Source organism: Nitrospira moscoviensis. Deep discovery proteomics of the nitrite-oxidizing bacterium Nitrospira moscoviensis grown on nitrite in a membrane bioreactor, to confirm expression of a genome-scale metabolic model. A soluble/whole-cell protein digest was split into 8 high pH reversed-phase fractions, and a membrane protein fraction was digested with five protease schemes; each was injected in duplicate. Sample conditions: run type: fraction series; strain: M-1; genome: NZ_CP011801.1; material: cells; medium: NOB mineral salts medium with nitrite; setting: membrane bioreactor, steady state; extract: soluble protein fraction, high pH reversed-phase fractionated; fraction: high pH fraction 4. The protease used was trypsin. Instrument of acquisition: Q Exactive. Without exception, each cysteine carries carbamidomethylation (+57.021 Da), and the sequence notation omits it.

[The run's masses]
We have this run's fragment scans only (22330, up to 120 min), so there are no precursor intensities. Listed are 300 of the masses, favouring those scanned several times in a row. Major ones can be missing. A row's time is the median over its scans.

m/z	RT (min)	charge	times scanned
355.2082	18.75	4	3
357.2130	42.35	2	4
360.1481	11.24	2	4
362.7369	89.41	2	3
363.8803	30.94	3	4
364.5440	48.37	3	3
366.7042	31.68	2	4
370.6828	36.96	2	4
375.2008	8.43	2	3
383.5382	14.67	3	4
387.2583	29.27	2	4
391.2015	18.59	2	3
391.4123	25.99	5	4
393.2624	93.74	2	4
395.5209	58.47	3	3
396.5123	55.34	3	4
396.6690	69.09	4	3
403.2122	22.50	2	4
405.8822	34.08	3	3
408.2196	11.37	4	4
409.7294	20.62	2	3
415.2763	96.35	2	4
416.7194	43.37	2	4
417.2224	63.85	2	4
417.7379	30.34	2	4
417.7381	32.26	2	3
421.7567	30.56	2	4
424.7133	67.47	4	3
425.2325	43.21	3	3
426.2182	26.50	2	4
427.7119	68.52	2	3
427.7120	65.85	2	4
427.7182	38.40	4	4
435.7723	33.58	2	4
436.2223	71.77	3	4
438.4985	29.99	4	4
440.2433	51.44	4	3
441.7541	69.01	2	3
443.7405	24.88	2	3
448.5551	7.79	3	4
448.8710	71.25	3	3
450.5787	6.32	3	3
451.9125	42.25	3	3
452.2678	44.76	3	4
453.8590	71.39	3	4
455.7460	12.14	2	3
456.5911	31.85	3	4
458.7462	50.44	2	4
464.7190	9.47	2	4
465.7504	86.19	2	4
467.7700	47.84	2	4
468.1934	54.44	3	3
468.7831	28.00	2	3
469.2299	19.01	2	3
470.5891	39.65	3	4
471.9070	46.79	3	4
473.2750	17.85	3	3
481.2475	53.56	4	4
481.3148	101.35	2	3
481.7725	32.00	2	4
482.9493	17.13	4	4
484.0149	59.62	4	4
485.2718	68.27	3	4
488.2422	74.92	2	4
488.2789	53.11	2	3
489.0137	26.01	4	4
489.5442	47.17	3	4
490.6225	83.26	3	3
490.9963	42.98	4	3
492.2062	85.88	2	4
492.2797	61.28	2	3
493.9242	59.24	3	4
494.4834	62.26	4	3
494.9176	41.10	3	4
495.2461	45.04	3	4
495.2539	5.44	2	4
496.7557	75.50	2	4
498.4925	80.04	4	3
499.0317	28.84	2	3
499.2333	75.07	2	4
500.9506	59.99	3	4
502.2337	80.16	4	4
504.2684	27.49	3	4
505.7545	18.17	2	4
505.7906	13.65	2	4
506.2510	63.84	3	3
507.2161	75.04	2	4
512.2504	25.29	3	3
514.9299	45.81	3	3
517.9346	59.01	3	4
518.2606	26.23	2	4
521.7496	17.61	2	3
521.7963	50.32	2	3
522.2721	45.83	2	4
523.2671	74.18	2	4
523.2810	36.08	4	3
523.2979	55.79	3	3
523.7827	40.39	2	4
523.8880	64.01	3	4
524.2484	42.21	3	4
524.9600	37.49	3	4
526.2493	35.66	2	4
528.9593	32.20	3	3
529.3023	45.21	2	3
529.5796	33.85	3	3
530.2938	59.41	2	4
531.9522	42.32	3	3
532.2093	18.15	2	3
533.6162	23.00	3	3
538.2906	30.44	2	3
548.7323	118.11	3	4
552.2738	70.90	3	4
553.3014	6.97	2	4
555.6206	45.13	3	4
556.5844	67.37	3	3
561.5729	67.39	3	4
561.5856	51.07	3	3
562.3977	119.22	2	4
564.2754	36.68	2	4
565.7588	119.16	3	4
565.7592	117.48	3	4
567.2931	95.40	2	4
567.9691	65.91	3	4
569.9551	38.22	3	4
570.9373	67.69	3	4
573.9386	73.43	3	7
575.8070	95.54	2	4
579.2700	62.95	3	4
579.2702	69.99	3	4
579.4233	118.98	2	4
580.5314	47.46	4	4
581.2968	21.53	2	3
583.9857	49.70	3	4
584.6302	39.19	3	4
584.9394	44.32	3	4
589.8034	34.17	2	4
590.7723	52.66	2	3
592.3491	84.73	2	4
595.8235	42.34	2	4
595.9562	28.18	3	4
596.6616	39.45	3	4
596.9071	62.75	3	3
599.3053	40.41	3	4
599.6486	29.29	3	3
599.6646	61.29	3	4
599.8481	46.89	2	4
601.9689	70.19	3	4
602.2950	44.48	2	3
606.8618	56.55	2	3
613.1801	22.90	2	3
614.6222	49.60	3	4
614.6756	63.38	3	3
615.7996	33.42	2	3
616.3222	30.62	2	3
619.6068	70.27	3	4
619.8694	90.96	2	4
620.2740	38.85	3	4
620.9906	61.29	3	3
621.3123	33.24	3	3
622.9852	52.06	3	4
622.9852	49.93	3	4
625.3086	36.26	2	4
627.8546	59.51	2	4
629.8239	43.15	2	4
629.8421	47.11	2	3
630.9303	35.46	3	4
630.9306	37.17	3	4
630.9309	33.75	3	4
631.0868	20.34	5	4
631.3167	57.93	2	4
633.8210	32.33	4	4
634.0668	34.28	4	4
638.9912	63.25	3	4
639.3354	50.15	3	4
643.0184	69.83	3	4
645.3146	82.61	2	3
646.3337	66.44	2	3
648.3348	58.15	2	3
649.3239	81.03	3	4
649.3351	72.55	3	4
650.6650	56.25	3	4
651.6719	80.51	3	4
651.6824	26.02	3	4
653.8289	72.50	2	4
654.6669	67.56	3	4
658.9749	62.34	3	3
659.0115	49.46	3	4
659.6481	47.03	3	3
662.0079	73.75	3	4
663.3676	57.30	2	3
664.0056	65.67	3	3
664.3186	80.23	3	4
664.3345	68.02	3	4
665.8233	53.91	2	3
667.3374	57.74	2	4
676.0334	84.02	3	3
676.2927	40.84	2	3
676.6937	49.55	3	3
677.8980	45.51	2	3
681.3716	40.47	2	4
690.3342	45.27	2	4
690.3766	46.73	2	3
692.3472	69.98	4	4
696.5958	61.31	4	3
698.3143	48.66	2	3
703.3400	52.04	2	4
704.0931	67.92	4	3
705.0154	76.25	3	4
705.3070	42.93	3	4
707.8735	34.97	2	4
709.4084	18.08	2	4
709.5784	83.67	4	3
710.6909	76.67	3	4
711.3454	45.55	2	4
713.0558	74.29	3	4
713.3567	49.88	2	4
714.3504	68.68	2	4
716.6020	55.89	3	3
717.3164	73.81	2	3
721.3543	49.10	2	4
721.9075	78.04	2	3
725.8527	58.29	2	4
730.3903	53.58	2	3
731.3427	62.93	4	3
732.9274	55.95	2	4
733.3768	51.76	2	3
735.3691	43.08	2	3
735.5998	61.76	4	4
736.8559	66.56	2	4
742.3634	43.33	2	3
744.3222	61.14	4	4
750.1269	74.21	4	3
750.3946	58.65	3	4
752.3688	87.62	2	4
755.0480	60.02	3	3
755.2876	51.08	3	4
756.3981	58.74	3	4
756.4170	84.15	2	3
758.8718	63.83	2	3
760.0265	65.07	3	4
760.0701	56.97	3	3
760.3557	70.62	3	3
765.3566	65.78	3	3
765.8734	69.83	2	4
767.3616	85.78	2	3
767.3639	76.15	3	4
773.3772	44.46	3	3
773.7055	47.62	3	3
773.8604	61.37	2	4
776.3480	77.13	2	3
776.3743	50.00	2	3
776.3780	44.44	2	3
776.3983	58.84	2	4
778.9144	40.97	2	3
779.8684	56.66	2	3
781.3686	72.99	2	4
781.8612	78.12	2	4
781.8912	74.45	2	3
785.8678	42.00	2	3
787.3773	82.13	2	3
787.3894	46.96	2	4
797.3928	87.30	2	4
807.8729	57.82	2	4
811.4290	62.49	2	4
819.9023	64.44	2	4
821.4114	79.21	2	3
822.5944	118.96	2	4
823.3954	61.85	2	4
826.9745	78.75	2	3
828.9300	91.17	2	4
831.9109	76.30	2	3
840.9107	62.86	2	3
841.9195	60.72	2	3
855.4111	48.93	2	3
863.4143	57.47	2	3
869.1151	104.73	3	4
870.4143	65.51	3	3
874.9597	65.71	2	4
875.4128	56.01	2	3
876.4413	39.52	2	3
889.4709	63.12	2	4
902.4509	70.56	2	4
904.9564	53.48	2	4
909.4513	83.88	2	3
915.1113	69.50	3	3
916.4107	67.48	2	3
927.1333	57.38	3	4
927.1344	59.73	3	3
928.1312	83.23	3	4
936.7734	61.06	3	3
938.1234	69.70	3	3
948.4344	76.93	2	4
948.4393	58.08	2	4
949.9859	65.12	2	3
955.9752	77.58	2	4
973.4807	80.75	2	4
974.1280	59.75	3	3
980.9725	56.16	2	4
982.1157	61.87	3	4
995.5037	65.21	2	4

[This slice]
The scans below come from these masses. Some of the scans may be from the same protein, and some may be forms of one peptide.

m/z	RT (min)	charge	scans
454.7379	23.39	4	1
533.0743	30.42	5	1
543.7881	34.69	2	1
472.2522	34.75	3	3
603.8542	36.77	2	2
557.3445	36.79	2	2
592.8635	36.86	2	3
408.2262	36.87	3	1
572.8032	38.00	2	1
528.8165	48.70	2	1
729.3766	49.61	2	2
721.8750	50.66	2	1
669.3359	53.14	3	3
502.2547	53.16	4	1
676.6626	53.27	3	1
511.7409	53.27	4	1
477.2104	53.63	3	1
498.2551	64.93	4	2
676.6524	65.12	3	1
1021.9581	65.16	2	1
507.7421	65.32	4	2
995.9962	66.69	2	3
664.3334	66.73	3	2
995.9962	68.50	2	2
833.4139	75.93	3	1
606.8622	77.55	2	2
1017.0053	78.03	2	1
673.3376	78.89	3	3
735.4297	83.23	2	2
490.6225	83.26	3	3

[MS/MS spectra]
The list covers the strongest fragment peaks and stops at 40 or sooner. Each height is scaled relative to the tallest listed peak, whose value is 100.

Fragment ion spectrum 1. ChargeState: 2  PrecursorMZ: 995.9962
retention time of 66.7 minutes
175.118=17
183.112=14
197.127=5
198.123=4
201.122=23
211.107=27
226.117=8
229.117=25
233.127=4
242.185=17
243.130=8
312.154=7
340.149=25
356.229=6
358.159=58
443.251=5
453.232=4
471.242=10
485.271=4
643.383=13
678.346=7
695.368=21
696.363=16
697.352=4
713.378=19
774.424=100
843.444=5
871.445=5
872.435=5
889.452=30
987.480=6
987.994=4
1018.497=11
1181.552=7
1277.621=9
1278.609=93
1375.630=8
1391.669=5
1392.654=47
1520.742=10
Best candidate: EVELKNPYEN[Deamidated]MGAQLVR 99%
Labelled peaks:
- 175.118: y1
- 201.122: a2
- 211.107: b2-H2O
- 229.117: b2
- 242.185: internal LK
- 243.130: internal EL
- 340.149: b3-H2O
- 356.229: internal LKN
- 358.159: b3
- 443.251: a4
- 453.232: b4-H2O
- 471.242: b4
- 485.271: internal ELKN
- 643.383: y6
- 695.368: b6-H2O
- 713.378: b6
- 774.424: y7
- 889.452: y8
- 987.480: p-NH3++
- 1018.497: y9
- 1181.552: y10
- 1278.609: y11
- 1375.630: y12-NH3
- 1392.654: y12
- 1520.742: y13

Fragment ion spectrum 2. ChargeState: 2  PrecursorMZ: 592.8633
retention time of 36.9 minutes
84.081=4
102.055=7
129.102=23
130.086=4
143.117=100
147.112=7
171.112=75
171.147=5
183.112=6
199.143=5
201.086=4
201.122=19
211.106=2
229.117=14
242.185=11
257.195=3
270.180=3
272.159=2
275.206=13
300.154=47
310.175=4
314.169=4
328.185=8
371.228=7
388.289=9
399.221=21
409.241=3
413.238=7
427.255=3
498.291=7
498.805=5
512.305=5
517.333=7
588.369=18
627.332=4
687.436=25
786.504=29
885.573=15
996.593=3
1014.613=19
Best candidate: AVEVVVAELKK 99%
Labelled peaks:
- 84.081: immonium K-NH3
- 102.055: immonium E
- 129.102: y1-H2O
- 130.086: y1-NH3
- 143.117: a2
- 147.112: y1
- 171.112: b2
- 171.147: internal VV-CO
- 199.143: internal VV
- 201.086: internal AE
- 201.122: internal VE-CO
- 211.106: internal VE-H2O
- 229.117: internal VE
- 242.185: internal LK
- 257.195: y2-H2O
- 270.180: internal VVA
- 272.159: a3
- 275.206: y2
- 300.154: b3
- 310.175: internal VEV-H2O
- 314.169: internal AEL
- 328.185: internal VEV
- 371.228: a4
- 388.289: y3
- 399.221: b4
- 413.238: internal VAEL
- 427.255: internal VEVV
- 498.291: b5
- 498.805: y9-H2O++
- 517.333: y4
- 588.369: y5
- 687.436: y6
- 786.504: y7
- 885.573: y8
- 1014.613: y9

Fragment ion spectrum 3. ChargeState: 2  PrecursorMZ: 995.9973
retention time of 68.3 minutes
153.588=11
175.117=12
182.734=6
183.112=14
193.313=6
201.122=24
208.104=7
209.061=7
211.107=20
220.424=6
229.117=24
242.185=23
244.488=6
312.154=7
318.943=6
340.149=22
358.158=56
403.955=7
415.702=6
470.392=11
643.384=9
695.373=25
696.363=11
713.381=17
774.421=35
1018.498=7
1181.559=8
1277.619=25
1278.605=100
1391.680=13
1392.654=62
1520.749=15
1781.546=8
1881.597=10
Same precursor as scan 1, but 2 min later. Recurring here: that scan's y1, y6, y7, y9, y10, y11, y12 and y13.
Best candidate: EVELKNPYEN[Deamidated]MGAQLVR 98%
Labelled peaks:
- 175.117: y1
- 201.122: a2
- 211.107: b2-H2O
- 229.117: b2
- 242.185: internal LK
- 340.149: b3-H2O
- 358.158: b3
- 643.384: y6
- 695.373: b6-H2O
- 696.363: b6-NH3
- 713.381: b6
- 774.421: y7
- 1018.498: y9
- 1181.559: y10
- 1278.605: y11
- 1392.654: y12
- 1520.749: y13

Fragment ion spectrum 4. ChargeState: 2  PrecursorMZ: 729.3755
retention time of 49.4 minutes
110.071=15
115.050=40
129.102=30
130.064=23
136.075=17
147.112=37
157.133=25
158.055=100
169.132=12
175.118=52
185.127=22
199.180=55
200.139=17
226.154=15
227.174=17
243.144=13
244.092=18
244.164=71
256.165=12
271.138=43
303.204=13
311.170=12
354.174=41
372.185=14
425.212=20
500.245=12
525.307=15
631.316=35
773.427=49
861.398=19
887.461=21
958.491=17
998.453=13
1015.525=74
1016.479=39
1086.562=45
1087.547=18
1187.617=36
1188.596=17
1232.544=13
Best candidate: [Carbamyl]-NITAGANPMEIKR 90%
Labelled peaks:
- 158.055: b1
- 175.118: y1
- 243.144: a2
- 271.138: b2
- 354.174: b3-H2O
- 372.185: b3
- 425.212: b4-H2O
- 500.245: b5
- 773.427: y6
- 887.461: y7
- 1015.525: y9
- 1086.562: y10
- 1187.617: y11

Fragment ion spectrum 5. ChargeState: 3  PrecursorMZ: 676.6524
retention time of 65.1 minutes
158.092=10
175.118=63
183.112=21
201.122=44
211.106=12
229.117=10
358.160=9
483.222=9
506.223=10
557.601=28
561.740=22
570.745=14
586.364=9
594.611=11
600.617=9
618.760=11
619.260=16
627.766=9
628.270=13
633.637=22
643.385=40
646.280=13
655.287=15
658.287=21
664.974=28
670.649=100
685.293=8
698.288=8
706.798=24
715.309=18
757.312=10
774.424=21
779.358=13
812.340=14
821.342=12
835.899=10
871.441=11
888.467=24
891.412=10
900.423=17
Relative to scan 3, this peptide measures about 36.96 Da heavier. Shared peaks include that scan's b2, b3, y1, y6 and y7.
Best candidate: EVELKNPYENMGAQLVR + a calcium ion in place of two protons (+37.947 Da) (site open) 90%
Labelled peaks:
- 158.092: y1-NH3
- 175.118: y1
- 201.122: a2
- 211.106: b2-H2O
- 229.117: b2
- 358.160: b3
- 557.601: y14+++
- 561.740: b9-H2O++
- 570.745: b9++
- 586.364: y5
- 600.617: y15+++
- 618.760: b10-H2O++
- 619.260: b10-H2O++ iso1
- 627.766: b10++
- 628.270: b10++ iso1
- 633.637: y16+++
- 643.385: y6
- 658.287: y11++
- 670.649: p-H2O+++
- 706.798: y12-NH3++
- 715.309: y12++
- 757.312: b13++
- 774.424: y7
- 779.358: y13++
- 812.340: b14-H2O++
- 821.342: b14++
- 835.899: y14++
- 871.441: y8-NH3
- 888.467: y8
- 891.412: y15-H2O++
- 900.423: y15++

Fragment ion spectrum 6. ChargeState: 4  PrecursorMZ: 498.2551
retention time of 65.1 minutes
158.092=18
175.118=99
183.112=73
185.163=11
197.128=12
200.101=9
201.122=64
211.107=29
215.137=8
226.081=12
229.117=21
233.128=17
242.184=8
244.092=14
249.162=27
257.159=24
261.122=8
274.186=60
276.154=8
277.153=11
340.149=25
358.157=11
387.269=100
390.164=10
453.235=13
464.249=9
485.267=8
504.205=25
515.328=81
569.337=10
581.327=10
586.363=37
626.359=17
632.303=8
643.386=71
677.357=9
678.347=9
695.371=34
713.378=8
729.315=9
Relative to scan 1, this peptide measures about 0.99 Da lighter. Shared peaks include scan 1's b2, b3, b6, y1 and y6.
Best candidate: EVELKNPYENMGAQLVR 99%
Labelled peaks:
- 158.092: y1-NH3
- 175.118: y1
- 200.101: internal AQ
- 201.122: a2
- 211.107: b2-H2O
- 226.081: internal EN-H2O
- 229.117: b2
- 233.128: internal PY-CO
- 242.184: internal LK
- 244.092: internal EN
- 257.159: y2-NH3
- 261.122: internal PY
- 274.186: y2
- 340.149: b3-H2O
- 358.157: b3
- 387.269: y3
- 390.164: internal PYE
- 453.235: b4-H2O
- 485.267: internal ELKN
- 504.205: internal NPYE
- 515.328: y4
- 569.337: y5-NH3
- 581.327: b5-H2O
- 586.363: y5
- 626.359: y6-NH3
- 643.386: y6
- 695.371: b6-H2O
- 713.378: b6

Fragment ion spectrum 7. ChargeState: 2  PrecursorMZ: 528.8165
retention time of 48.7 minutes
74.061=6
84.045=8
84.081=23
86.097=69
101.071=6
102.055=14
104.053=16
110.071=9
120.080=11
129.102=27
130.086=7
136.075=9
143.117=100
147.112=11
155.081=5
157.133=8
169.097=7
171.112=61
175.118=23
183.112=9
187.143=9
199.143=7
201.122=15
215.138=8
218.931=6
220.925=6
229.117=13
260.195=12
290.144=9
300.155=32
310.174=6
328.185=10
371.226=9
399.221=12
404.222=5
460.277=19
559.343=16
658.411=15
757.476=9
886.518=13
Against scan 2, the neutral mass is about 128.09 Da lighter. The peaks in common include that scan's b2, b3, b4 and y1. Shifted by that mass: that scan's y3 to 260.195 (y2 here), y5 to 460.277 (y4 here), y6 to 559.343 (y5 here), y7 to 658.411 (y6 here), y8 to 757.476 (y7 here).
Best candidate: AVEVVVAELK 99%
Labelled peaks:
- 84.045: immonium E-H2O
- 84.081: immonium K-NH3
- 86.097: immonium L/I
- 102.055: immonium E
- 129.102: y1-H2O
- 130.086: y1-NH3
- 143.117: a2
- 147.112: y1
- 171.112: b2
- 199.143: internal VV
- 201.122: internal VE-CO
- 229.117: internal VE
- 260.195: y2
- 300.155: b3
- 310.174: internal VEV-H2O
- 328.185: internal VEV
- 371.226: y3-H2O
- 399.221: b4
- 460.277: y4
- 559.343: y5
- 658.411: y6
- 757.476: y7
- 886.518: y8

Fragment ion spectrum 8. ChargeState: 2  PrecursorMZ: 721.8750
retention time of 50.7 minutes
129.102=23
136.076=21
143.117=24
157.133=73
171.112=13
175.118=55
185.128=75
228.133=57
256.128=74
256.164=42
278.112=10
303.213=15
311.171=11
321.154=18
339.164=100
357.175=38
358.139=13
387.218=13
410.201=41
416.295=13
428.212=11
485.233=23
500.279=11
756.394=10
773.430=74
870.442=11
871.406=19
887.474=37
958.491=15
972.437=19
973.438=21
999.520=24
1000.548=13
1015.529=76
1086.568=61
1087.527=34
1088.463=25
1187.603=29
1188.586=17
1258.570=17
Relative to scan 4, the neutral mass is about 15.00 Da lighter. The peaks in common include scan 4's y1, y6, y7, y9 and y10. Moved by the same mass: that scan's b3 to 357.175, b5 to 485.233.
Best candidate: [Formyl]-NITAGANPMEIKR 90%
Labelled peaks:
- 175.118: y1
- 228.133: a2
- 256.128: b2
- 303.213: y2
- 339.164: b3-H2O
- 357.175: b3
- 358.139: internal PME
- 387.218: y6++
- 410.201: b4-H2O
- 416.295: y3
- 428.212: b4
- 485.233: b5
- 773.430: y6
- 870.442: y7-NH3
- 887.474: y7
- 1015.529: y9
- 1086.568: y10

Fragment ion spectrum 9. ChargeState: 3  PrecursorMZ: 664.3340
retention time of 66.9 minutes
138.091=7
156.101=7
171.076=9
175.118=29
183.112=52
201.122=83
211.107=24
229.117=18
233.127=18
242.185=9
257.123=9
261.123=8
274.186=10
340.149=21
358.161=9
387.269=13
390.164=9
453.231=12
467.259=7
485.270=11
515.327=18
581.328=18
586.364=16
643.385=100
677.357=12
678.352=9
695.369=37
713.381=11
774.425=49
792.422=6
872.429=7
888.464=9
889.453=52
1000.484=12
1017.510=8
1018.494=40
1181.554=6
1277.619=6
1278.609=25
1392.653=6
Same neutral mass as scan 3, in a different charge state. Recurring here: that scan's b6, y1, y6, y7, y9, y10, y11 and y12.
Best candidate: EVELKNPYEN[Deamidated]MGAQLVR 99%
Labelled peaks:
- 175.118: y1
- 201.122: a2
- 211.107: b2-H2O
- 229.117: b2
- 233.127: internal PY-CO
- 242.185: internal LK
- 257.123: internal GAQ
- 261.123: internal PY
- 274.186: y2
- 340.149: b3-H2O
- 358.161: b3
- 387.269: y3
- 390.164: internal PYE
- 453.231: b4-H2O
- 485.270: internal ELKN
- 515.327: y4
- 581.328: b5-H2O
- 586.364: y5
- 643.385: y6
- 695.369: b6-H2O
- 713.381: b6
- 774.425: y7
- 792.422: b7-H2O
- 872.429: y8-NH3
- 889.453: y8
- 1000.484: y9-H2O
- 1018.494: y9
- 1181.554: y10
- 1278.609: y11
- 1392.653: y12

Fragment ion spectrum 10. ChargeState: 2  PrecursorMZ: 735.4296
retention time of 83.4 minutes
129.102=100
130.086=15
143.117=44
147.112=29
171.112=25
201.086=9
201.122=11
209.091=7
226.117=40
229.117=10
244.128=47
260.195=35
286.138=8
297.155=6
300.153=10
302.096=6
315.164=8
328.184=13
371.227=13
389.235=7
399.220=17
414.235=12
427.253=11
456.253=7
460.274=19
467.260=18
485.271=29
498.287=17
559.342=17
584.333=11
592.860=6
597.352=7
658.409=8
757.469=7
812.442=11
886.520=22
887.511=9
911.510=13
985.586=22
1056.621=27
Relative to scan 7, the neutral mass is about 413.23 Da heavier. Shared peaks include that scan's y1, y2, y4, y5, y6, y7 and y8. Moved by the same mass: scan 7's b2 to 584.333 (b6 here), b4 to 812.442 (b8 here).
Best candidate: GIDKAVEVVVAELK 99%
Labelled peaks:
- 129.102: y1-H2O
- 130.086: y1-NH3
- 143.117: a2
- 147.112: y1
- 171.112: b2
- 201.086: internal AE
- 201.122: internal ID-CO
- 229.117: internal ID
- 244.128: internal DK
- 260.195: y2
- 286.138: b3
- 300.153: internal AVE
- 315.164: internal DKA
- 328.184: internal VEV
- 371.227: y3-H2O
- 389.235: y3
- 399.220: internal AVEV
- 414.235: b4
- 427.253: internal VEVV
- 460.274: y4
- 467.260: b5-H2O
- 485.271: b5
- 559.342: y5
- 584.333: b6
- 592.860: y11++
- 658.409: y6
- 757.469: y7
- 812.442: b8
- 886.520: y8
- 911.510: b9
- 985.586: y9
- 1056.621: y10

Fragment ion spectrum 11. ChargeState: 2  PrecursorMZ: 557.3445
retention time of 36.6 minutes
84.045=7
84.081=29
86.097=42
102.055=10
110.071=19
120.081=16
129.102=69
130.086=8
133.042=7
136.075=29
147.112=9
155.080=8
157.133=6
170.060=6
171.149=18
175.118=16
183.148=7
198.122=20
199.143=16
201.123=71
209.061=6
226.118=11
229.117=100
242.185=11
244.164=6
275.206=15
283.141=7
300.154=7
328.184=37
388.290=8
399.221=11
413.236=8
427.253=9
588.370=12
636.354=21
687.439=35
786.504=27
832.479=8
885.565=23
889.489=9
Relative to scan 2, this peptide measures about 71.04 Da lighter. Shared peaks include that scan's y1, y2, y3, y5, y6, y7 and y8. Moved by the same mass: scan 2's b3 to 229.117 (b2 here), b4 to 328.184 (b3 here), b5 to 427.253 (b4 here).
Best candidate: VEVVVAELKK 99%
Labelled peaks:
- 84.045: immonium E-H2O
- 84.081: immonium K-NH3
- 86.097: immonium L/I
- 102.055: immonium E
- 129.102: y1-H2O
- 130.086: y1-NH3
- 147.112: y1
- 171.149: internal VV-CO
- 199.143: internal VV
- 201.123: a2
- 229.117: b2
- 242.185: internal LK
- 275.206: y2
- 300.154: internal VAE
- 328.184: b3
- 388.290: y3
- 399.221: internal VVAE
- 413.236: internal VAEL
- 427.253: b4
- 588.370: y5
- 687.439: y6
- 786.504: y7
- 885.565: y8

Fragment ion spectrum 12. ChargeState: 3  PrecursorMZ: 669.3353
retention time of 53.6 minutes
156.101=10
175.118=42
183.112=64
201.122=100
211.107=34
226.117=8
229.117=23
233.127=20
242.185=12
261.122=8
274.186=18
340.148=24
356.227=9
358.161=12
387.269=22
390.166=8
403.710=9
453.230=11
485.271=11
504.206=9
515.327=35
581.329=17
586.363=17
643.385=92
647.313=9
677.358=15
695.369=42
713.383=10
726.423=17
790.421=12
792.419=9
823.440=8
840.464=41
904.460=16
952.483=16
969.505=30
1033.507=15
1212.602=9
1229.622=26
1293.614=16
Against scan 6, the neutral mass is about 15.99 Da heavier. Recurring here: that scan's b3, b6, y1, y2, y3, y4, y5 and y6.
Best candidate: EVELKNPYENM[Oxidation]GAQLVR 99%
Labelled peaks:
- 175.118: y1
- 201.122: a2
- 211.107: b2-H2O
- 229.117: b2
- 233.127: internal PY-CO
- 242.185: internal LK
- 261.122: internal PY
- 274.186: y2
- 340.148: b3-H2O
- 356.227: internal LKN
- 358.161: b3
- 387.269: y3
- 390.166: internal PYE
- 453.230: b4-H2O
- 485.271: internal ELKN
- 504.206: internal NPYE
- 515.327: y4
- 581.329: b5-H2O
- 586.363: y5
- 643.385: y6
- 647.313: y11++
- 695.369: b6-H2O
- 713.383: b6
- 726.423: y7-CH4SO
- 790.421: y7
- 792.419: b7-H2O
- 840.464: y8-CH4SO
- 904.460: y8
- 969.505: y9-CH4SO
- 1033.507: y9
- 1229.622: y11-CH4SO
- 1293.614: y11

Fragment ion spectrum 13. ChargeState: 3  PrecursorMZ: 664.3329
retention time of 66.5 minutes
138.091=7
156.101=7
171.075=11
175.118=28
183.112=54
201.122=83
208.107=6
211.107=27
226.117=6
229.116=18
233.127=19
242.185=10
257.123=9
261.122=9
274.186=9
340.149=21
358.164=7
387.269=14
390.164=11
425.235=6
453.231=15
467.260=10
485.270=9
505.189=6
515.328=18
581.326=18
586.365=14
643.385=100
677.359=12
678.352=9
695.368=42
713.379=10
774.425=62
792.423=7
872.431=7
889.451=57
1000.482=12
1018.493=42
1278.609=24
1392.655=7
Same neutral mass as scan 1, in a different charge state and at about the same time. The peaks in common include scan 1's b6, y1, y6, y7, y8, y9, y11 and y12.
Best candidate: EVELKNPYEN[Deamidated]MGAQLVR 99%
Labelled peaks:
- 175.118: y1
- 201.122: a2
- 211.107: b2-H2O
- 229.116: b2
- 233.127: internal PY-CO
- 242.185: internal LK
- 257.123: internal GAQ
- 261.122: internal PY
- 274.186: y2
- 340.149: b3-H2O
- 387.269: y3
- 390.164: internal PYE
- 453.231: b4-H2O
- 485.270: internal ELKN
- 505.189: internal PYEN[Deamidated]
- 515.328: y4
- 581.326: b5-H2O
- 586.365: y5
- 643.385: y6
- 695.368: b6-H2O
- 713.379: b6
- 774.425: y7
- 792.423: b7-H2O
- 872.431: y8-NH3
- 889.451: y8
- 1000.482: y9-H2O
- 1018.493: y9
- 1278.609: y11
- 1392.655: y12

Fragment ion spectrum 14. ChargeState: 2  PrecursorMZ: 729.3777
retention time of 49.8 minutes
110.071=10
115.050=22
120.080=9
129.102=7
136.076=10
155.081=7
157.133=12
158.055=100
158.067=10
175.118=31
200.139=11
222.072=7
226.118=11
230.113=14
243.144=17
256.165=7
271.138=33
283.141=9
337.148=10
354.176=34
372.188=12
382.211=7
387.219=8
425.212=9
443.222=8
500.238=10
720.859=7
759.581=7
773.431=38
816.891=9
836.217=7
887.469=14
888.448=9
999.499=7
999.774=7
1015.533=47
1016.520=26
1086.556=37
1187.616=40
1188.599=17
Same precursor as scan 4 and at about the same time. Recurring here: scan 4's b3, b5, y1, y6, y7, y9, y10 and y11.
Best candidate: [Carbamyl]-NITAGANPMEIKR 90%
Labelled peaks:
- 158.055: b1
- 175.118: y1
- 230.113: internal TAG
- 243.144: a2
- 271.138: b2
- 283.141: internal ANP
- 354.176: b3-H2O
- 372.188: b3
- 387.219: y6++
- 425.212: b4-H2O
- 443.222: b4
- 500.238: b5
- 720.859: p-NH3++
- 773.431: y6
- 887.469: y7
- 1015.533: y9
- 1086.556: y10
- 1187.616: y11

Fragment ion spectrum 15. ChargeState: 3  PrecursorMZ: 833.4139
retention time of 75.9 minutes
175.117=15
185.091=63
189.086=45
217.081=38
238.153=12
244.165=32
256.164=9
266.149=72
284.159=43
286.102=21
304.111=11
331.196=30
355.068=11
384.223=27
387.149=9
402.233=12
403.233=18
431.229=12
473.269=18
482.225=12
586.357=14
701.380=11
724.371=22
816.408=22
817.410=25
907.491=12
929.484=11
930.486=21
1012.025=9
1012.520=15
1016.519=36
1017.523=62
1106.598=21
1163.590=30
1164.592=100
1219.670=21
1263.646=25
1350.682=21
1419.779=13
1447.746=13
Best candidate: TSDTAGDGTTTATVLAQAIYREGAK 90%
Labelled peaks:
- 189.086: b2
- 286.102: b3-H2O
- 304.111: b3
- 387.149: b4-H2O
- 701.380: y13-H2O++
- 907.491: y8
- 1012.025: y20++
- 1012.520: y20++ iso1
- 1017.523: y9-H2O
- 1106.598: y10
- 1219.670: y11
- 1419.779: y13
Further peaks fit a co-eluting peptide: SEPSVFSIDDLAASPK, 2+, precursor 831.91. Ions: b2 217.081, y2 244.165, y3 331.196, y4 402.233, y5 473.269, y8 816.408, y9 929.484, y10 1016.519, y11 1163.590

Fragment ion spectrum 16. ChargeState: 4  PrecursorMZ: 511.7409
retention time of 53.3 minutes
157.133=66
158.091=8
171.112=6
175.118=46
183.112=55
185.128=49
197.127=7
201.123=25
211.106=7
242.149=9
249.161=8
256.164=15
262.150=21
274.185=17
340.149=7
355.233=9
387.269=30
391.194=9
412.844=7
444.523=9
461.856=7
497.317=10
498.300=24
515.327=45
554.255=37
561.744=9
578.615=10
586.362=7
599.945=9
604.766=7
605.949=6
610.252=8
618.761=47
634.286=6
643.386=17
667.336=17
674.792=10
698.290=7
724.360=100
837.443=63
Best candidate: EVELKNPYENM[Oxidation]GAQLVR and a calcium ion in place of two protons (+37.947 Da), position not fixed by the fragments 40%
Labelled peaks:
- 158.091: y1-NH3
- 175.118: y1
- 201.123: a2
- 211.106: b2-H2O
- 274.185: y2
- 340.149: b3-H2O
- 387.269: y3
- 497.317: y4-H2O
- 498.300: y4-NH3
- 515.327: y4
- 561.744: b9-H2O++
- 586.362: y5
- 605.949: y15+++
- 618.761: b10-H2O++
- 643.386: y6

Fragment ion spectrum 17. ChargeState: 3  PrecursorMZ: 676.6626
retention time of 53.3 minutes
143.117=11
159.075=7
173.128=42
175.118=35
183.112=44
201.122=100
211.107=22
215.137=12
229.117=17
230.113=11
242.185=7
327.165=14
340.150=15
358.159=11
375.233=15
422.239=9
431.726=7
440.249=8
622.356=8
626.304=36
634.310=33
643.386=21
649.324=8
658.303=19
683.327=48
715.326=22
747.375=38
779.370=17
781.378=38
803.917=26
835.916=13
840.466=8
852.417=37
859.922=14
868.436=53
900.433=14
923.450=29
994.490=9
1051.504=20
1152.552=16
Best candidate: EVELKNPYENM[Oxidation]GAQLVR + a sodium ion in place of a proton (+21.982 Da) (site open) 40%
Labelled peaks:
- 175.118: y1
- 201.122: a2
- 211.107: b2-H2O
- 229.117: b2
- 340.150: b3-H2O
- 358.159: b3
- 626.304: y11-CH4SO++
- 643.386: y6
- 658.303: y11++
- 683.327: y12-CH4SO++
- 715.326: y12++
- 747.375: y13-CH4SO++
- 779.370: y13++
- 803.917: y14-CH4SO++
- 835.916: y14++
- 840.466: y8-CH4SO
- 868.436: y15-CH4SO++
- 900.433: y15++

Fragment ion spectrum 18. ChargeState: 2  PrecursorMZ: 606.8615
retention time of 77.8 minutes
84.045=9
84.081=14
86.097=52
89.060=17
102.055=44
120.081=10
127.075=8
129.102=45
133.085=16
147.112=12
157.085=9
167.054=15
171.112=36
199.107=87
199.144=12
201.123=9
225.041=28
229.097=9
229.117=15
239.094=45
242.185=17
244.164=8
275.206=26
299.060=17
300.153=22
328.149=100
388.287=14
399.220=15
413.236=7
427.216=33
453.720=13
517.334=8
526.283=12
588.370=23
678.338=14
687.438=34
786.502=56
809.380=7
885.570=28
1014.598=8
Compared with scan 2, this peptide measures about 28.00 Da heavier. The peaks in common include that scan's y1, y2, y3, y4, y5, y6, y7 and y8. Shifted by that mass: that scan's b2 to 199.107, b3 to 328.149, b4 to 427.216, b5 to 526.283.
Best candidate: [Formyl]-AVEVVVAELKK 85%
Labelled peaks:
- 84.045: immonium E-H2O
- 84.081: immonium K-NH3
- 86.097: immonium L/I
- 102.055: immonium E
- 129.102: y1-H2O
- 147.112: y1
- 171.112: a2
- 199.107: b2
- 199.144: internal VV
- 201.123: internal VE-CO
- 229.117: internal VE
- 242.185: internal LK
- 275.206: y2
- 300.153: a3
- 328.149: b3
- 388.287: y3
- 399.220: a4
- 413.236: internal VAEL
- 427.216: b4
- 517.334: y4
- 526.283: b5
- 588.370: y5
- 687.438: y6
- 786.502: y7
- 885.570: y8

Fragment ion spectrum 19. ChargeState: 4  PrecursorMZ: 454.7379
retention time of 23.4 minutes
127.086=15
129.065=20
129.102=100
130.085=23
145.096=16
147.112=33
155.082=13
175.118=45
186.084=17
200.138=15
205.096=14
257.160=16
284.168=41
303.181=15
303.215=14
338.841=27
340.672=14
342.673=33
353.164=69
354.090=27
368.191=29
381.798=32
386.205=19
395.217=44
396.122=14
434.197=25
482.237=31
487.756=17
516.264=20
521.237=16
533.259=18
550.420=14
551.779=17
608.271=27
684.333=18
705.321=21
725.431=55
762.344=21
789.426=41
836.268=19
Best candidate: EGAKNITAGANPM[Oxidation]EIKR 90%
Labelled peaks:
- 175.118: y1
- 200.138: y3-NH3++
- 257.160: internal GAK
- 303.215: y2
- 368.191: y10+++
- 386.205: b4
- 395.217: y6++
- 482.237: b5-H2O
- 487.756: y8++
- 516.264: y9++
- 551.779: y10++
- 725.431: y6-CH4SO
- 789.426: y6

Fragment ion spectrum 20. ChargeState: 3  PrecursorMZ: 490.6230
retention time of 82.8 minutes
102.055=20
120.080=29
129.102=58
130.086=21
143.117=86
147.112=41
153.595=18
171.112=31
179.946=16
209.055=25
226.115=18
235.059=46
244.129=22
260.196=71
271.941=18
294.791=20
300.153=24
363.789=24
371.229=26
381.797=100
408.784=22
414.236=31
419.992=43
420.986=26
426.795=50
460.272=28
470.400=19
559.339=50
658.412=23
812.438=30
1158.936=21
The same neutral mass as scan 10, at another charge. Recurring here: scan 10's b2, b4, b8, y1, y2, y4, y5 and y6.
Best candidate: GIDKAVEVVVAELK 99%
Labelled peaks:
- 102.055: immonium E
- 129.102: y1-H2O
- 130.086: y1-NH3
- 143.117: a2
- 147.112: y1
- 171.112: b2
- 244.129: internal DK
- 260.196: y2
- 300.153: internal AVE
- 371.229: y3-H2O
- 414.236: b4
- 460.272: y4
- 559.339: y5
- 658.412: y6
- 812.438: b8

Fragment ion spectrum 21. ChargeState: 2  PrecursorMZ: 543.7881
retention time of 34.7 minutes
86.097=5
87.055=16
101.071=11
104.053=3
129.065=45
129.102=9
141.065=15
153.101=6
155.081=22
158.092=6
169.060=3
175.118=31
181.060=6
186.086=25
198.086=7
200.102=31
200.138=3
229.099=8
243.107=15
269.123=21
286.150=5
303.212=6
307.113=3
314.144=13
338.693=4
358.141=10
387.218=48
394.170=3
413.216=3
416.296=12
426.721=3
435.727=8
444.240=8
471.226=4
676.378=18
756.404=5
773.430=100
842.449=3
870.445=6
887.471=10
Compared with scan 8, this peptide measures about 356.17 Da lighter. Shared peaks include scan 8's y1, y2, y3, y6, y6++ and y7.
Best candidate: AGANPMEIKR 99%
Labelled peaks:
- 86.097: immonium L/I
- 87.055: immonium N
- 101.071: a2
- 104.053: immonium M
- 129.065: b2
- 158.092: y1-NH3
- 175.118: y1
- 186.086: internal AN
- 200.102: b3
- 229.099: internal PM
- 243.107: internal GAN
- 286.150: a4
- 303.212: y2
- 314.144: b4
- 338.693: y5++
- 358.141: internal PME
- 387.218: y6++
- 394.170: b5-NH3
- 416.296: y3
- 435.727: y7-NH3++
- 444.240: y7++
- 471.226: internal PMEI
- 676.378: y5
- 756.404: y6-NH3
- 773.430: y6
- 870.445: y7-NH3
- 887.471: y7

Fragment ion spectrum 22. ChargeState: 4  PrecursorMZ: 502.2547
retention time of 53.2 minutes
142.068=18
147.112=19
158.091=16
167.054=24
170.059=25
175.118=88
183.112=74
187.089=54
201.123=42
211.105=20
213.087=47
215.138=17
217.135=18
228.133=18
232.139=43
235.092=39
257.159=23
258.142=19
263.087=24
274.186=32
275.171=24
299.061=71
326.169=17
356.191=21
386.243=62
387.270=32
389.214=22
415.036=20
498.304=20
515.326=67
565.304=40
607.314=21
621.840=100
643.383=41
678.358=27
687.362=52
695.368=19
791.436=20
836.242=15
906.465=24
Same neutral mass as scan 12, at another charge and at about the same time. Recurring here: scan 12's y1, y2, y3, y4 and y6.
Best candidate: EVELKNPYENM[Oxidation]GAQLVR 90%
Labelled peaks:
- 158.091: y1-NH3
- 175.118: y1
- 201.123: a2
- 211.105: b2-H2O
- 257.159: y2-NH3
- 274.186: y2
- 387.270: y3
- 498.304: y4-NH3
- 515.326: y4
- 643.383: y6
- 695.368: b6-H2O

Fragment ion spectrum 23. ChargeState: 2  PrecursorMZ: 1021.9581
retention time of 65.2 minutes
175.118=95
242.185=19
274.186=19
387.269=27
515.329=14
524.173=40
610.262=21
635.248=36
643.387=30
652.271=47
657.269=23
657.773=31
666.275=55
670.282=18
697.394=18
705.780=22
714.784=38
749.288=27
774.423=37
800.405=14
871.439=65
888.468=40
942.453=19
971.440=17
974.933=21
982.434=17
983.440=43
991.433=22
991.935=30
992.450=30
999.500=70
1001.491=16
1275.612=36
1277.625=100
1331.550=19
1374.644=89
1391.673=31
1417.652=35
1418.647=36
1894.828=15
Compared with scan 6, the neutral mass is about 52.91 Da heavier. Shared peaks include scan 6's y1, y2, y3, y4 and y6.
Best candidate: EVELKNPYENMGAQLVR with an iron(III) ion in place of three protons (+52.911 Da); the site is not settled 90%
Labelled peaks:
- 175.118: y1
- 242.185: internal LK
- 274.186: y2
- 387.269: y3
- 515.329: y4
- 635.248: b10++
- 643.387: y6
- 774.423: y7
- 871.439: y8-NH3
- 888.468: y8
- 999.500: y9-H2O
- 1277.625: y11
- 1374.644: y12-NH3
- 1391.673: y12

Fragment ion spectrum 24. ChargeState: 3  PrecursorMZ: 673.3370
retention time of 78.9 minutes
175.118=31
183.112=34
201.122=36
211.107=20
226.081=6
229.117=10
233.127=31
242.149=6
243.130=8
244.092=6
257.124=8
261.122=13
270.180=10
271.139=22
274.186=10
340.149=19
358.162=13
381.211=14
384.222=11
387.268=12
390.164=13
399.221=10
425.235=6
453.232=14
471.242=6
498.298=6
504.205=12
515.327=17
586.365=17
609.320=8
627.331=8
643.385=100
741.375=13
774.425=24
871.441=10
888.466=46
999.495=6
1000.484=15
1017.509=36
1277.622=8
Relative to scan 6, this peptide measures about 28.00 Da heavier. Shared peaks include that scan's b2, b3, y1, y2, y3, y4, y5 and y6. Moved by the same mass: scan 6's b6 to 741.375.
Best candidate: EVELK[Formyl]NPYENMGAQLVR 90%
Labelled peaks:
- 175.118: y1
- 201.122: a2
- 211.107: b2-H2O
- 226.081: internal EN-H2O
- 229.117: b2
- 233.127: internal PY-CO
- 242.149: internal QL
- 243.130: internal EL
- 244.092: internal EN
- 257.124: internal GAQ
- 261.122: internal PY
- 270.180: internal LK[Formyl]
- 271.139: internal K[Formyl]N
- 274.186: y2
- 340.149: b3-H2O
- 358.162: b3
- 381.211: internal ELK[Formyl]-H2O
- 384.222: internal LK[Formyl]N
- 387.268: y3
- 390.164: internal PYE
- 399.221: internal ELK[Formyl]
- 453.232: b4-H2O
- 471.242: b4
- 498.298: y4-NH3
- 504.205: internal NPYE
- 515.327: y4
- 586.365: y5
- 609.320: b5-H2O
- 627.331: b5
- 643.385: y6
- 741.375: b6
- 774.425: y7
- 871.441: y8-NH3
- 888.466: y8
- 999.495: y9-H2O
- 1000.484: y9-NH3
- 1017.509: y9
- 1277.622: y11

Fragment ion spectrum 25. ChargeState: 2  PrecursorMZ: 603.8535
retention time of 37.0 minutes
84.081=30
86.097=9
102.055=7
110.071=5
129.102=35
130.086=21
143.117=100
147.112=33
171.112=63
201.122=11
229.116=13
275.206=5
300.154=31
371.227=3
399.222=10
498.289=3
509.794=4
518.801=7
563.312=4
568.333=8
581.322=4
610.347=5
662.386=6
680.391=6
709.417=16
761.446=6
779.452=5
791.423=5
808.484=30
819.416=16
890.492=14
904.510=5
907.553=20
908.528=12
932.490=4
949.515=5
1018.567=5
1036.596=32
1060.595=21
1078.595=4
Relative to scan 2, this peptide measures about 21.98 Da heavier. Recurring here: scan 2's b2, b3, b4, b5, y1 and y2. Shifted by that mass: that scan's y5 to 610.347, y6 to 709.417, y7 to 808.484, y8 to 907.553, y9 to 1036.596.
Best candidate: AVEVVVAELKK with a sodium ion in place of a proton (+21.982 Da) (unlocalised) 90%
Labelled peaks:
- 84.081: immonium K-NH3
- 86.097: immonium L/I
- 102.055: immonium E
- 129.102: y1-H2O
- 130.086: y1-NH3
- 143.117: a2
- 147.112: y1
- 171.112: b2
- 201.122: internal VE-CO
- 229.116: internal VE
- 275.206: y2
- 300.154: b3
- 371.227: a4
- 399.222: b4
- 498.289: b5
- 509.794: y9-H2O++
- 518.801: y9++
- 568.333: y10++
- 610.347: y5
- 709.417: y6
- 791.423: a8
- 808.484: y7
- 819.416: b8
- 907.553: y8
- 1036.596: y9
- 1060.595: b10

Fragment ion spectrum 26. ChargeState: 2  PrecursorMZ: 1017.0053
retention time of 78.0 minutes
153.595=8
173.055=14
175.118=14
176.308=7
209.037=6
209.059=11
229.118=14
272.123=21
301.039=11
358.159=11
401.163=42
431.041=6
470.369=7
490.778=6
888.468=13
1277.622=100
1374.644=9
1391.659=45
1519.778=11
Relative to scan 6, this peptide measures about 43.00 Da heavier. Shared peaks include that scan's y1. Shifted by that mass: that scan's b2 to 272.123, b3 to 401.163.
Best candidate: [Carbamyl]-EVELKNPYENMGAQLVR 90%
Labelled peaks:
- 173.055: b1
- 175.118: y1
- 229.118: internal VE
- 272.123: b2
- 401.163: b3
- 888.468: y8
- 1277.622: y11
- 1374.644: y12-NH3
- 1391.659: y12

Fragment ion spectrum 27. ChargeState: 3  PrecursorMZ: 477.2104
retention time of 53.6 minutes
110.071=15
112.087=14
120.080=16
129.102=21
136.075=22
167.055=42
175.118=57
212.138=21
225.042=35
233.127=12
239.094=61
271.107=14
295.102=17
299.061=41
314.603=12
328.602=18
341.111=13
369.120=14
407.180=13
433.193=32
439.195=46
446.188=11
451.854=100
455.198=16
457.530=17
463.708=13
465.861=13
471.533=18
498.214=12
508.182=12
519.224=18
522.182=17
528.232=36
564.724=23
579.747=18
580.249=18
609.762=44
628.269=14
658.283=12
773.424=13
Best candidate: NPYENMGAQLVR with a calcium ion in place of two protons (+37.947 Da) (unlocalised) 35%
Labelled peaks:
- 112.087: immonium R-NH3
- 136.075: immonium Y
- 175.118: y1
- 439.195: y11+++
- 471.533: p-NH3+++
- 519.224: y9-H2O++
- 528.232: y9++
- 609.762: y10++
- 658.283: y11++

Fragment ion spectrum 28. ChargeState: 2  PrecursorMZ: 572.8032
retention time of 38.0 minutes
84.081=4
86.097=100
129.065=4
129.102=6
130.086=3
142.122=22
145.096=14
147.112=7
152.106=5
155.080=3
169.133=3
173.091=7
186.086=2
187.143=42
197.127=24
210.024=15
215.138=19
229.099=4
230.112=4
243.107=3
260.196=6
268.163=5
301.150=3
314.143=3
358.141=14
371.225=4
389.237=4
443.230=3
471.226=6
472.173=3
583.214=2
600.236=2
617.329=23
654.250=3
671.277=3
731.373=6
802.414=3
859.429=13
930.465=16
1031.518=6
Best candidate: ITAGANPMEIK 99%
Labelled peaks:
- 84.081: immonium K-NH3
- 86.097: immonium L/I
- 129.065: internal AG
- 129.102: y1-H2O
- 130.086: y1-NH3
- 145.096: internal TA-CO
- 147.112: y1
- 155.080: internal TA-H2O
- 173.091: internal TA
- 186.086: internal AN
- 187.143: a2
- 197.127: b2-H2O
- 215.138: b2
- 229.099: internal PM
- 230.112: internal TAG
- 243.107: internal GAN
- 260.196: y2
- 268.163: b3-H2O
- 301.150: internal TAGA
- 314.143: internal AGAN
- 358.141: internal PME
- 371.225: y3-H2O
- 389.237: y3
- 471.226: internal PMEI
- 617.329: y5
- 731.373: y6
- 802.414: y7
- 859.429: y8
- 930.465: y9
- 1031.518: y10

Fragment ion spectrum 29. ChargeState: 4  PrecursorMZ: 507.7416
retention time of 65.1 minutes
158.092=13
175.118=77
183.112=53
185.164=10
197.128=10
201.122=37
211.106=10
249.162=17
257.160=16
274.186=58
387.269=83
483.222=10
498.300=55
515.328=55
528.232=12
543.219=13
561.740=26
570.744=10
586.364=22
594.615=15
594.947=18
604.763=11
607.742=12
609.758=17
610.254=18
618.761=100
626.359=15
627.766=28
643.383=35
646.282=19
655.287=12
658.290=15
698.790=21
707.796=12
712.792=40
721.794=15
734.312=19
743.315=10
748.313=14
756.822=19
Same neutral mass as scan 5, at another charge and at about the same time. Shared peaks include scan 5's b9++, b10++, y1, y5, y6 and y11++.
Best candidate: EVELKNPYENMGAQLVR + a calcium ion in place of two protons (+37.947 Da) (site open) 90%
Labelled peaks:
- 158.092: y1-NH3
- 175.118: y1
- 201.122: a2
- 211.106: b2-H2O
- 257.160: y2-NH3
- 274.186: y2
- 387.269: y3
- 498.300: y4-NH3
- 515.328: y4
- 528.232: y9++
- 561.740: b9-H2O++
- 570.744: b9++
- 586.364: y5
- 609.758: y10++
- 610.254: y10++ iso1
- 618.761: b10-H2O++
- 626.359: y6-NH3
- 627.766: b10++
- 643.383: y6
- 658.290: y11++
- 712.792: b12-H2O++
- 721.794: b12++
- 748.313: b13-H2O++

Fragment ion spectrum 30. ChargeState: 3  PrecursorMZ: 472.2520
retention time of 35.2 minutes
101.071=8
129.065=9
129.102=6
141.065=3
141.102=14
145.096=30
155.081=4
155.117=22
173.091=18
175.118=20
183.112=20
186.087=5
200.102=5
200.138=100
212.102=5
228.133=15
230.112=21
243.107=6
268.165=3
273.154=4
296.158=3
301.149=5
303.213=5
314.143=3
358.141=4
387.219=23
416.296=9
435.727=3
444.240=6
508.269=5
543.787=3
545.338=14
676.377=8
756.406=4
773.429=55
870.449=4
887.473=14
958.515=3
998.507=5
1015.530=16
Compared with scan 8, the neutral mass is about 28.00 Da lighter. The peaks in common include that scan's y1, y2, y3, y6, y6++, y7 and y9. Shifted by that mass: scan 8's b2 to 228.133.
Best candidate: NITAGANPMEIKR 99%
Labelled peaks:
- 101.071: internal AG-CO
- 129.065: internal AG
- 145.096: internal TA-CO
- 155.081: internal TA-H2O
- 173.091: internal TA
- 175.118: y1
- 186.087: internal AN
- 200.102: internal AGA
- 200.138: a2
- 212.102: internal NP
- 228.133: b2
- 230.112: internal TAG
- 243.107: internal GAN
- 301.149: internal TAGA
- 303.213: y2
- 314.143: internal AGAN
- 358.141: internal PME
- 387.219: y6++
- 416.296: y3
- 435.727: y7-NH3++
- 444.240: y7++
- 508.269: y9++
- 543.787: y10++
- 545.338: y4
- 676.377: y5
- 756.406: y6-NH3
- 773.429: y6
- 870.449: y7-NH3
- 887.473: y7
- 958.515: y8
- 998.507: y9-NH3
- 1015.530: y9

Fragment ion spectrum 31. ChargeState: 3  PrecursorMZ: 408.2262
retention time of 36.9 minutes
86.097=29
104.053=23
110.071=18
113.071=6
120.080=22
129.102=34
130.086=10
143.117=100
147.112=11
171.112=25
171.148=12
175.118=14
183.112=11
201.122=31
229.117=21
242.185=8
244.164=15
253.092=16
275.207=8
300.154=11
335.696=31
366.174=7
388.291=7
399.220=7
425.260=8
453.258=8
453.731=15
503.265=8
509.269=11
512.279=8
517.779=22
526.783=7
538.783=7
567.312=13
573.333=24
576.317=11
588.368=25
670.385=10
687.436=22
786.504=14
Compared with scan 2, the neutral mass is about 37.94 Da heavier. Recurring here: that scan's b2, y1, y2, y3, y5, y6 and y7.
Best candidate: AVEVVVAELKK + a calcium ion in place of two protons (+37.947 Da) (site open) 90%
Labelled peaks:
- 86.097: immonium L/I
- 129.102: y1-H2O
- 130.086: y1-NH3
- 143.117: a2
- 147.112: y1
- 171.112: b2
- 242.185: internal LK
- 275.207: y2
- 300.154: internal VAE
- 388.291: y3
- 399.220: internal VVAE
- 517.779: y9-H2O++
- 526.783: y9++
- 538.783: b10++
- 567.312: y10-H2O++
- 576.317: y10++
- 588.368: y5
- 687.436: y6
- 786.504: y7

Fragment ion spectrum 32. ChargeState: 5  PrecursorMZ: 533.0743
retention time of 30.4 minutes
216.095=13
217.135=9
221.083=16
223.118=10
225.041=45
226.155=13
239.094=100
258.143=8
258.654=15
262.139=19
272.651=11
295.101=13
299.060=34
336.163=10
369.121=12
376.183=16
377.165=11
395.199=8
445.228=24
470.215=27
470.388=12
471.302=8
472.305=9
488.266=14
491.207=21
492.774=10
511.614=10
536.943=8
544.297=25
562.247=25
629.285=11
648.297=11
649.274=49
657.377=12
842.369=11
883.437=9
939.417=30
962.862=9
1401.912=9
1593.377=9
Best candidate: KLSKPCQNKTEISQVGTISANN[Deamidated]DK 40% or KLSKPCQNKTEISQVGTISAN[Deamidated]NDK 20%
Labelled peaks under the best match:
- 262.139: y2
- 377.165: y3
- 491.207: y4
- 562.247: y5
- 649.274: y6

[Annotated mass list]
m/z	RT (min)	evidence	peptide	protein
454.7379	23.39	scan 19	EGAKNITAGANPM[Oxidation]EIKR	groEL
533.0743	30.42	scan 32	KLSKPCQNKTEISQVGTISANN[Deamidated]DK (only a guess)	groEL, if the peptide is right
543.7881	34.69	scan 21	AGANPMEIKR	groEL
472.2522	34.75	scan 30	NITAGANPMEIKR	groEL
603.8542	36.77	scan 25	AVEVVVAELKK plus a sodium ion in place of a proton (+21.982 Da), site not determined	groEL
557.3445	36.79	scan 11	VEVVVAELKK	groEL
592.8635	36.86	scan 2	AVEVVVAELKK	groEL
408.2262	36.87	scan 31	AVEVVVAELKK with a calcium ion in place of two protons (+37.947 Da); the site is not settled	groEL
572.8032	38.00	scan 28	ITAGANPMEIK	groEL
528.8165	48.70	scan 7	AVEVVVAELK	groEL
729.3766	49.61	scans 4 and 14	[Carbamyl]-NITAGANPMEIKR	groEL
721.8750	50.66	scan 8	[Formyl]-NITAGANPMEIKR	groEL
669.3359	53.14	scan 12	EVELKNPYENM[Oxidation]GAQLVR	groEL
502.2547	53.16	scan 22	EVELKNPYENM[Oxidation]GAQLVR	groEL
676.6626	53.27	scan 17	EVELKNPYENM[Oxidation]GAQLVR and a sodium ion in place of a proton (+21.982 Da), position not fixed by the fragments (only a guess)	groEL, if the peptide is right
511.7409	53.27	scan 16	EVELKNPYENM[Oxidation]GAQLVR, carrying a calcium ion in place of two protons (+37.947 Da) at an undetermined site (only a guess)	groEL, if the peptide is right
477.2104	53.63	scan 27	NPYENMGAQLVR with a calcium ion in place of two protons (+37.947 Da) (unlocalised) (only a guess)	groEL, if the peptide is right
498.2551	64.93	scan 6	EVELKNPYENMGAQLVR	groEL
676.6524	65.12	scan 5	EVELKNPYENMGAQLVR + a calcium ion in place of two protons (+37.947 Da) (site open)	groEL
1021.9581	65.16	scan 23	EVELKNPYENMGAQLVR, carrying an iron(III) ion in place of three protons (+52.911 Da) at an undetermined site	groEL
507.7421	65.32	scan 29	EVELKNPYENMGAQLVR + a calcium ion in place of two protons (+37.947 Da) (site open)	groEL
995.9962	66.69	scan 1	EVELKNPYEN[Deamidated]MGAQLVR	groEL
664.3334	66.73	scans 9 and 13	EVELKNPYEN[Deamidated]MGAQLVR	groEL
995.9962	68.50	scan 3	EVELKNPYEN[Deamidated]MGAQLVR	groEL
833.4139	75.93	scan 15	TSDTAGDGTTTATVLAQAIYREGAK	groEL
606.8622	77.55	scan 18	[Formyl]-AVEVVVAELKK	groEL
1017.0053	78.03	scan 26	[Carbamyl]-EVELKNPYENMGAQLVR	groEL
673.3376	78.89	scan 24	EVELK[Formyl]NPYENMGAQLVR	groEL
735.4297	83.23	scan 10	GIDKAVEVVVAELK	groEL
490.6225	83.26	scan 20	GIDKAVEVVVAELK	groEL

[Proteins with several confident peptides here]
- Scans 1, 2, 3, 4, 5, 6, 7, 8, 9, 10, 11, 12, 13, 14, 15, 18, 19, 20, 21, 22, 23, 24, 25, 26, 28, 29, 30 and 31: 10 peptides of Chaperonin GroEL (groEL, A0A0K2G9S5). These scans cover residues 58-74 and 80-132 of its 545 residues. Scans 16, 17, 27 and 32 may belong here too.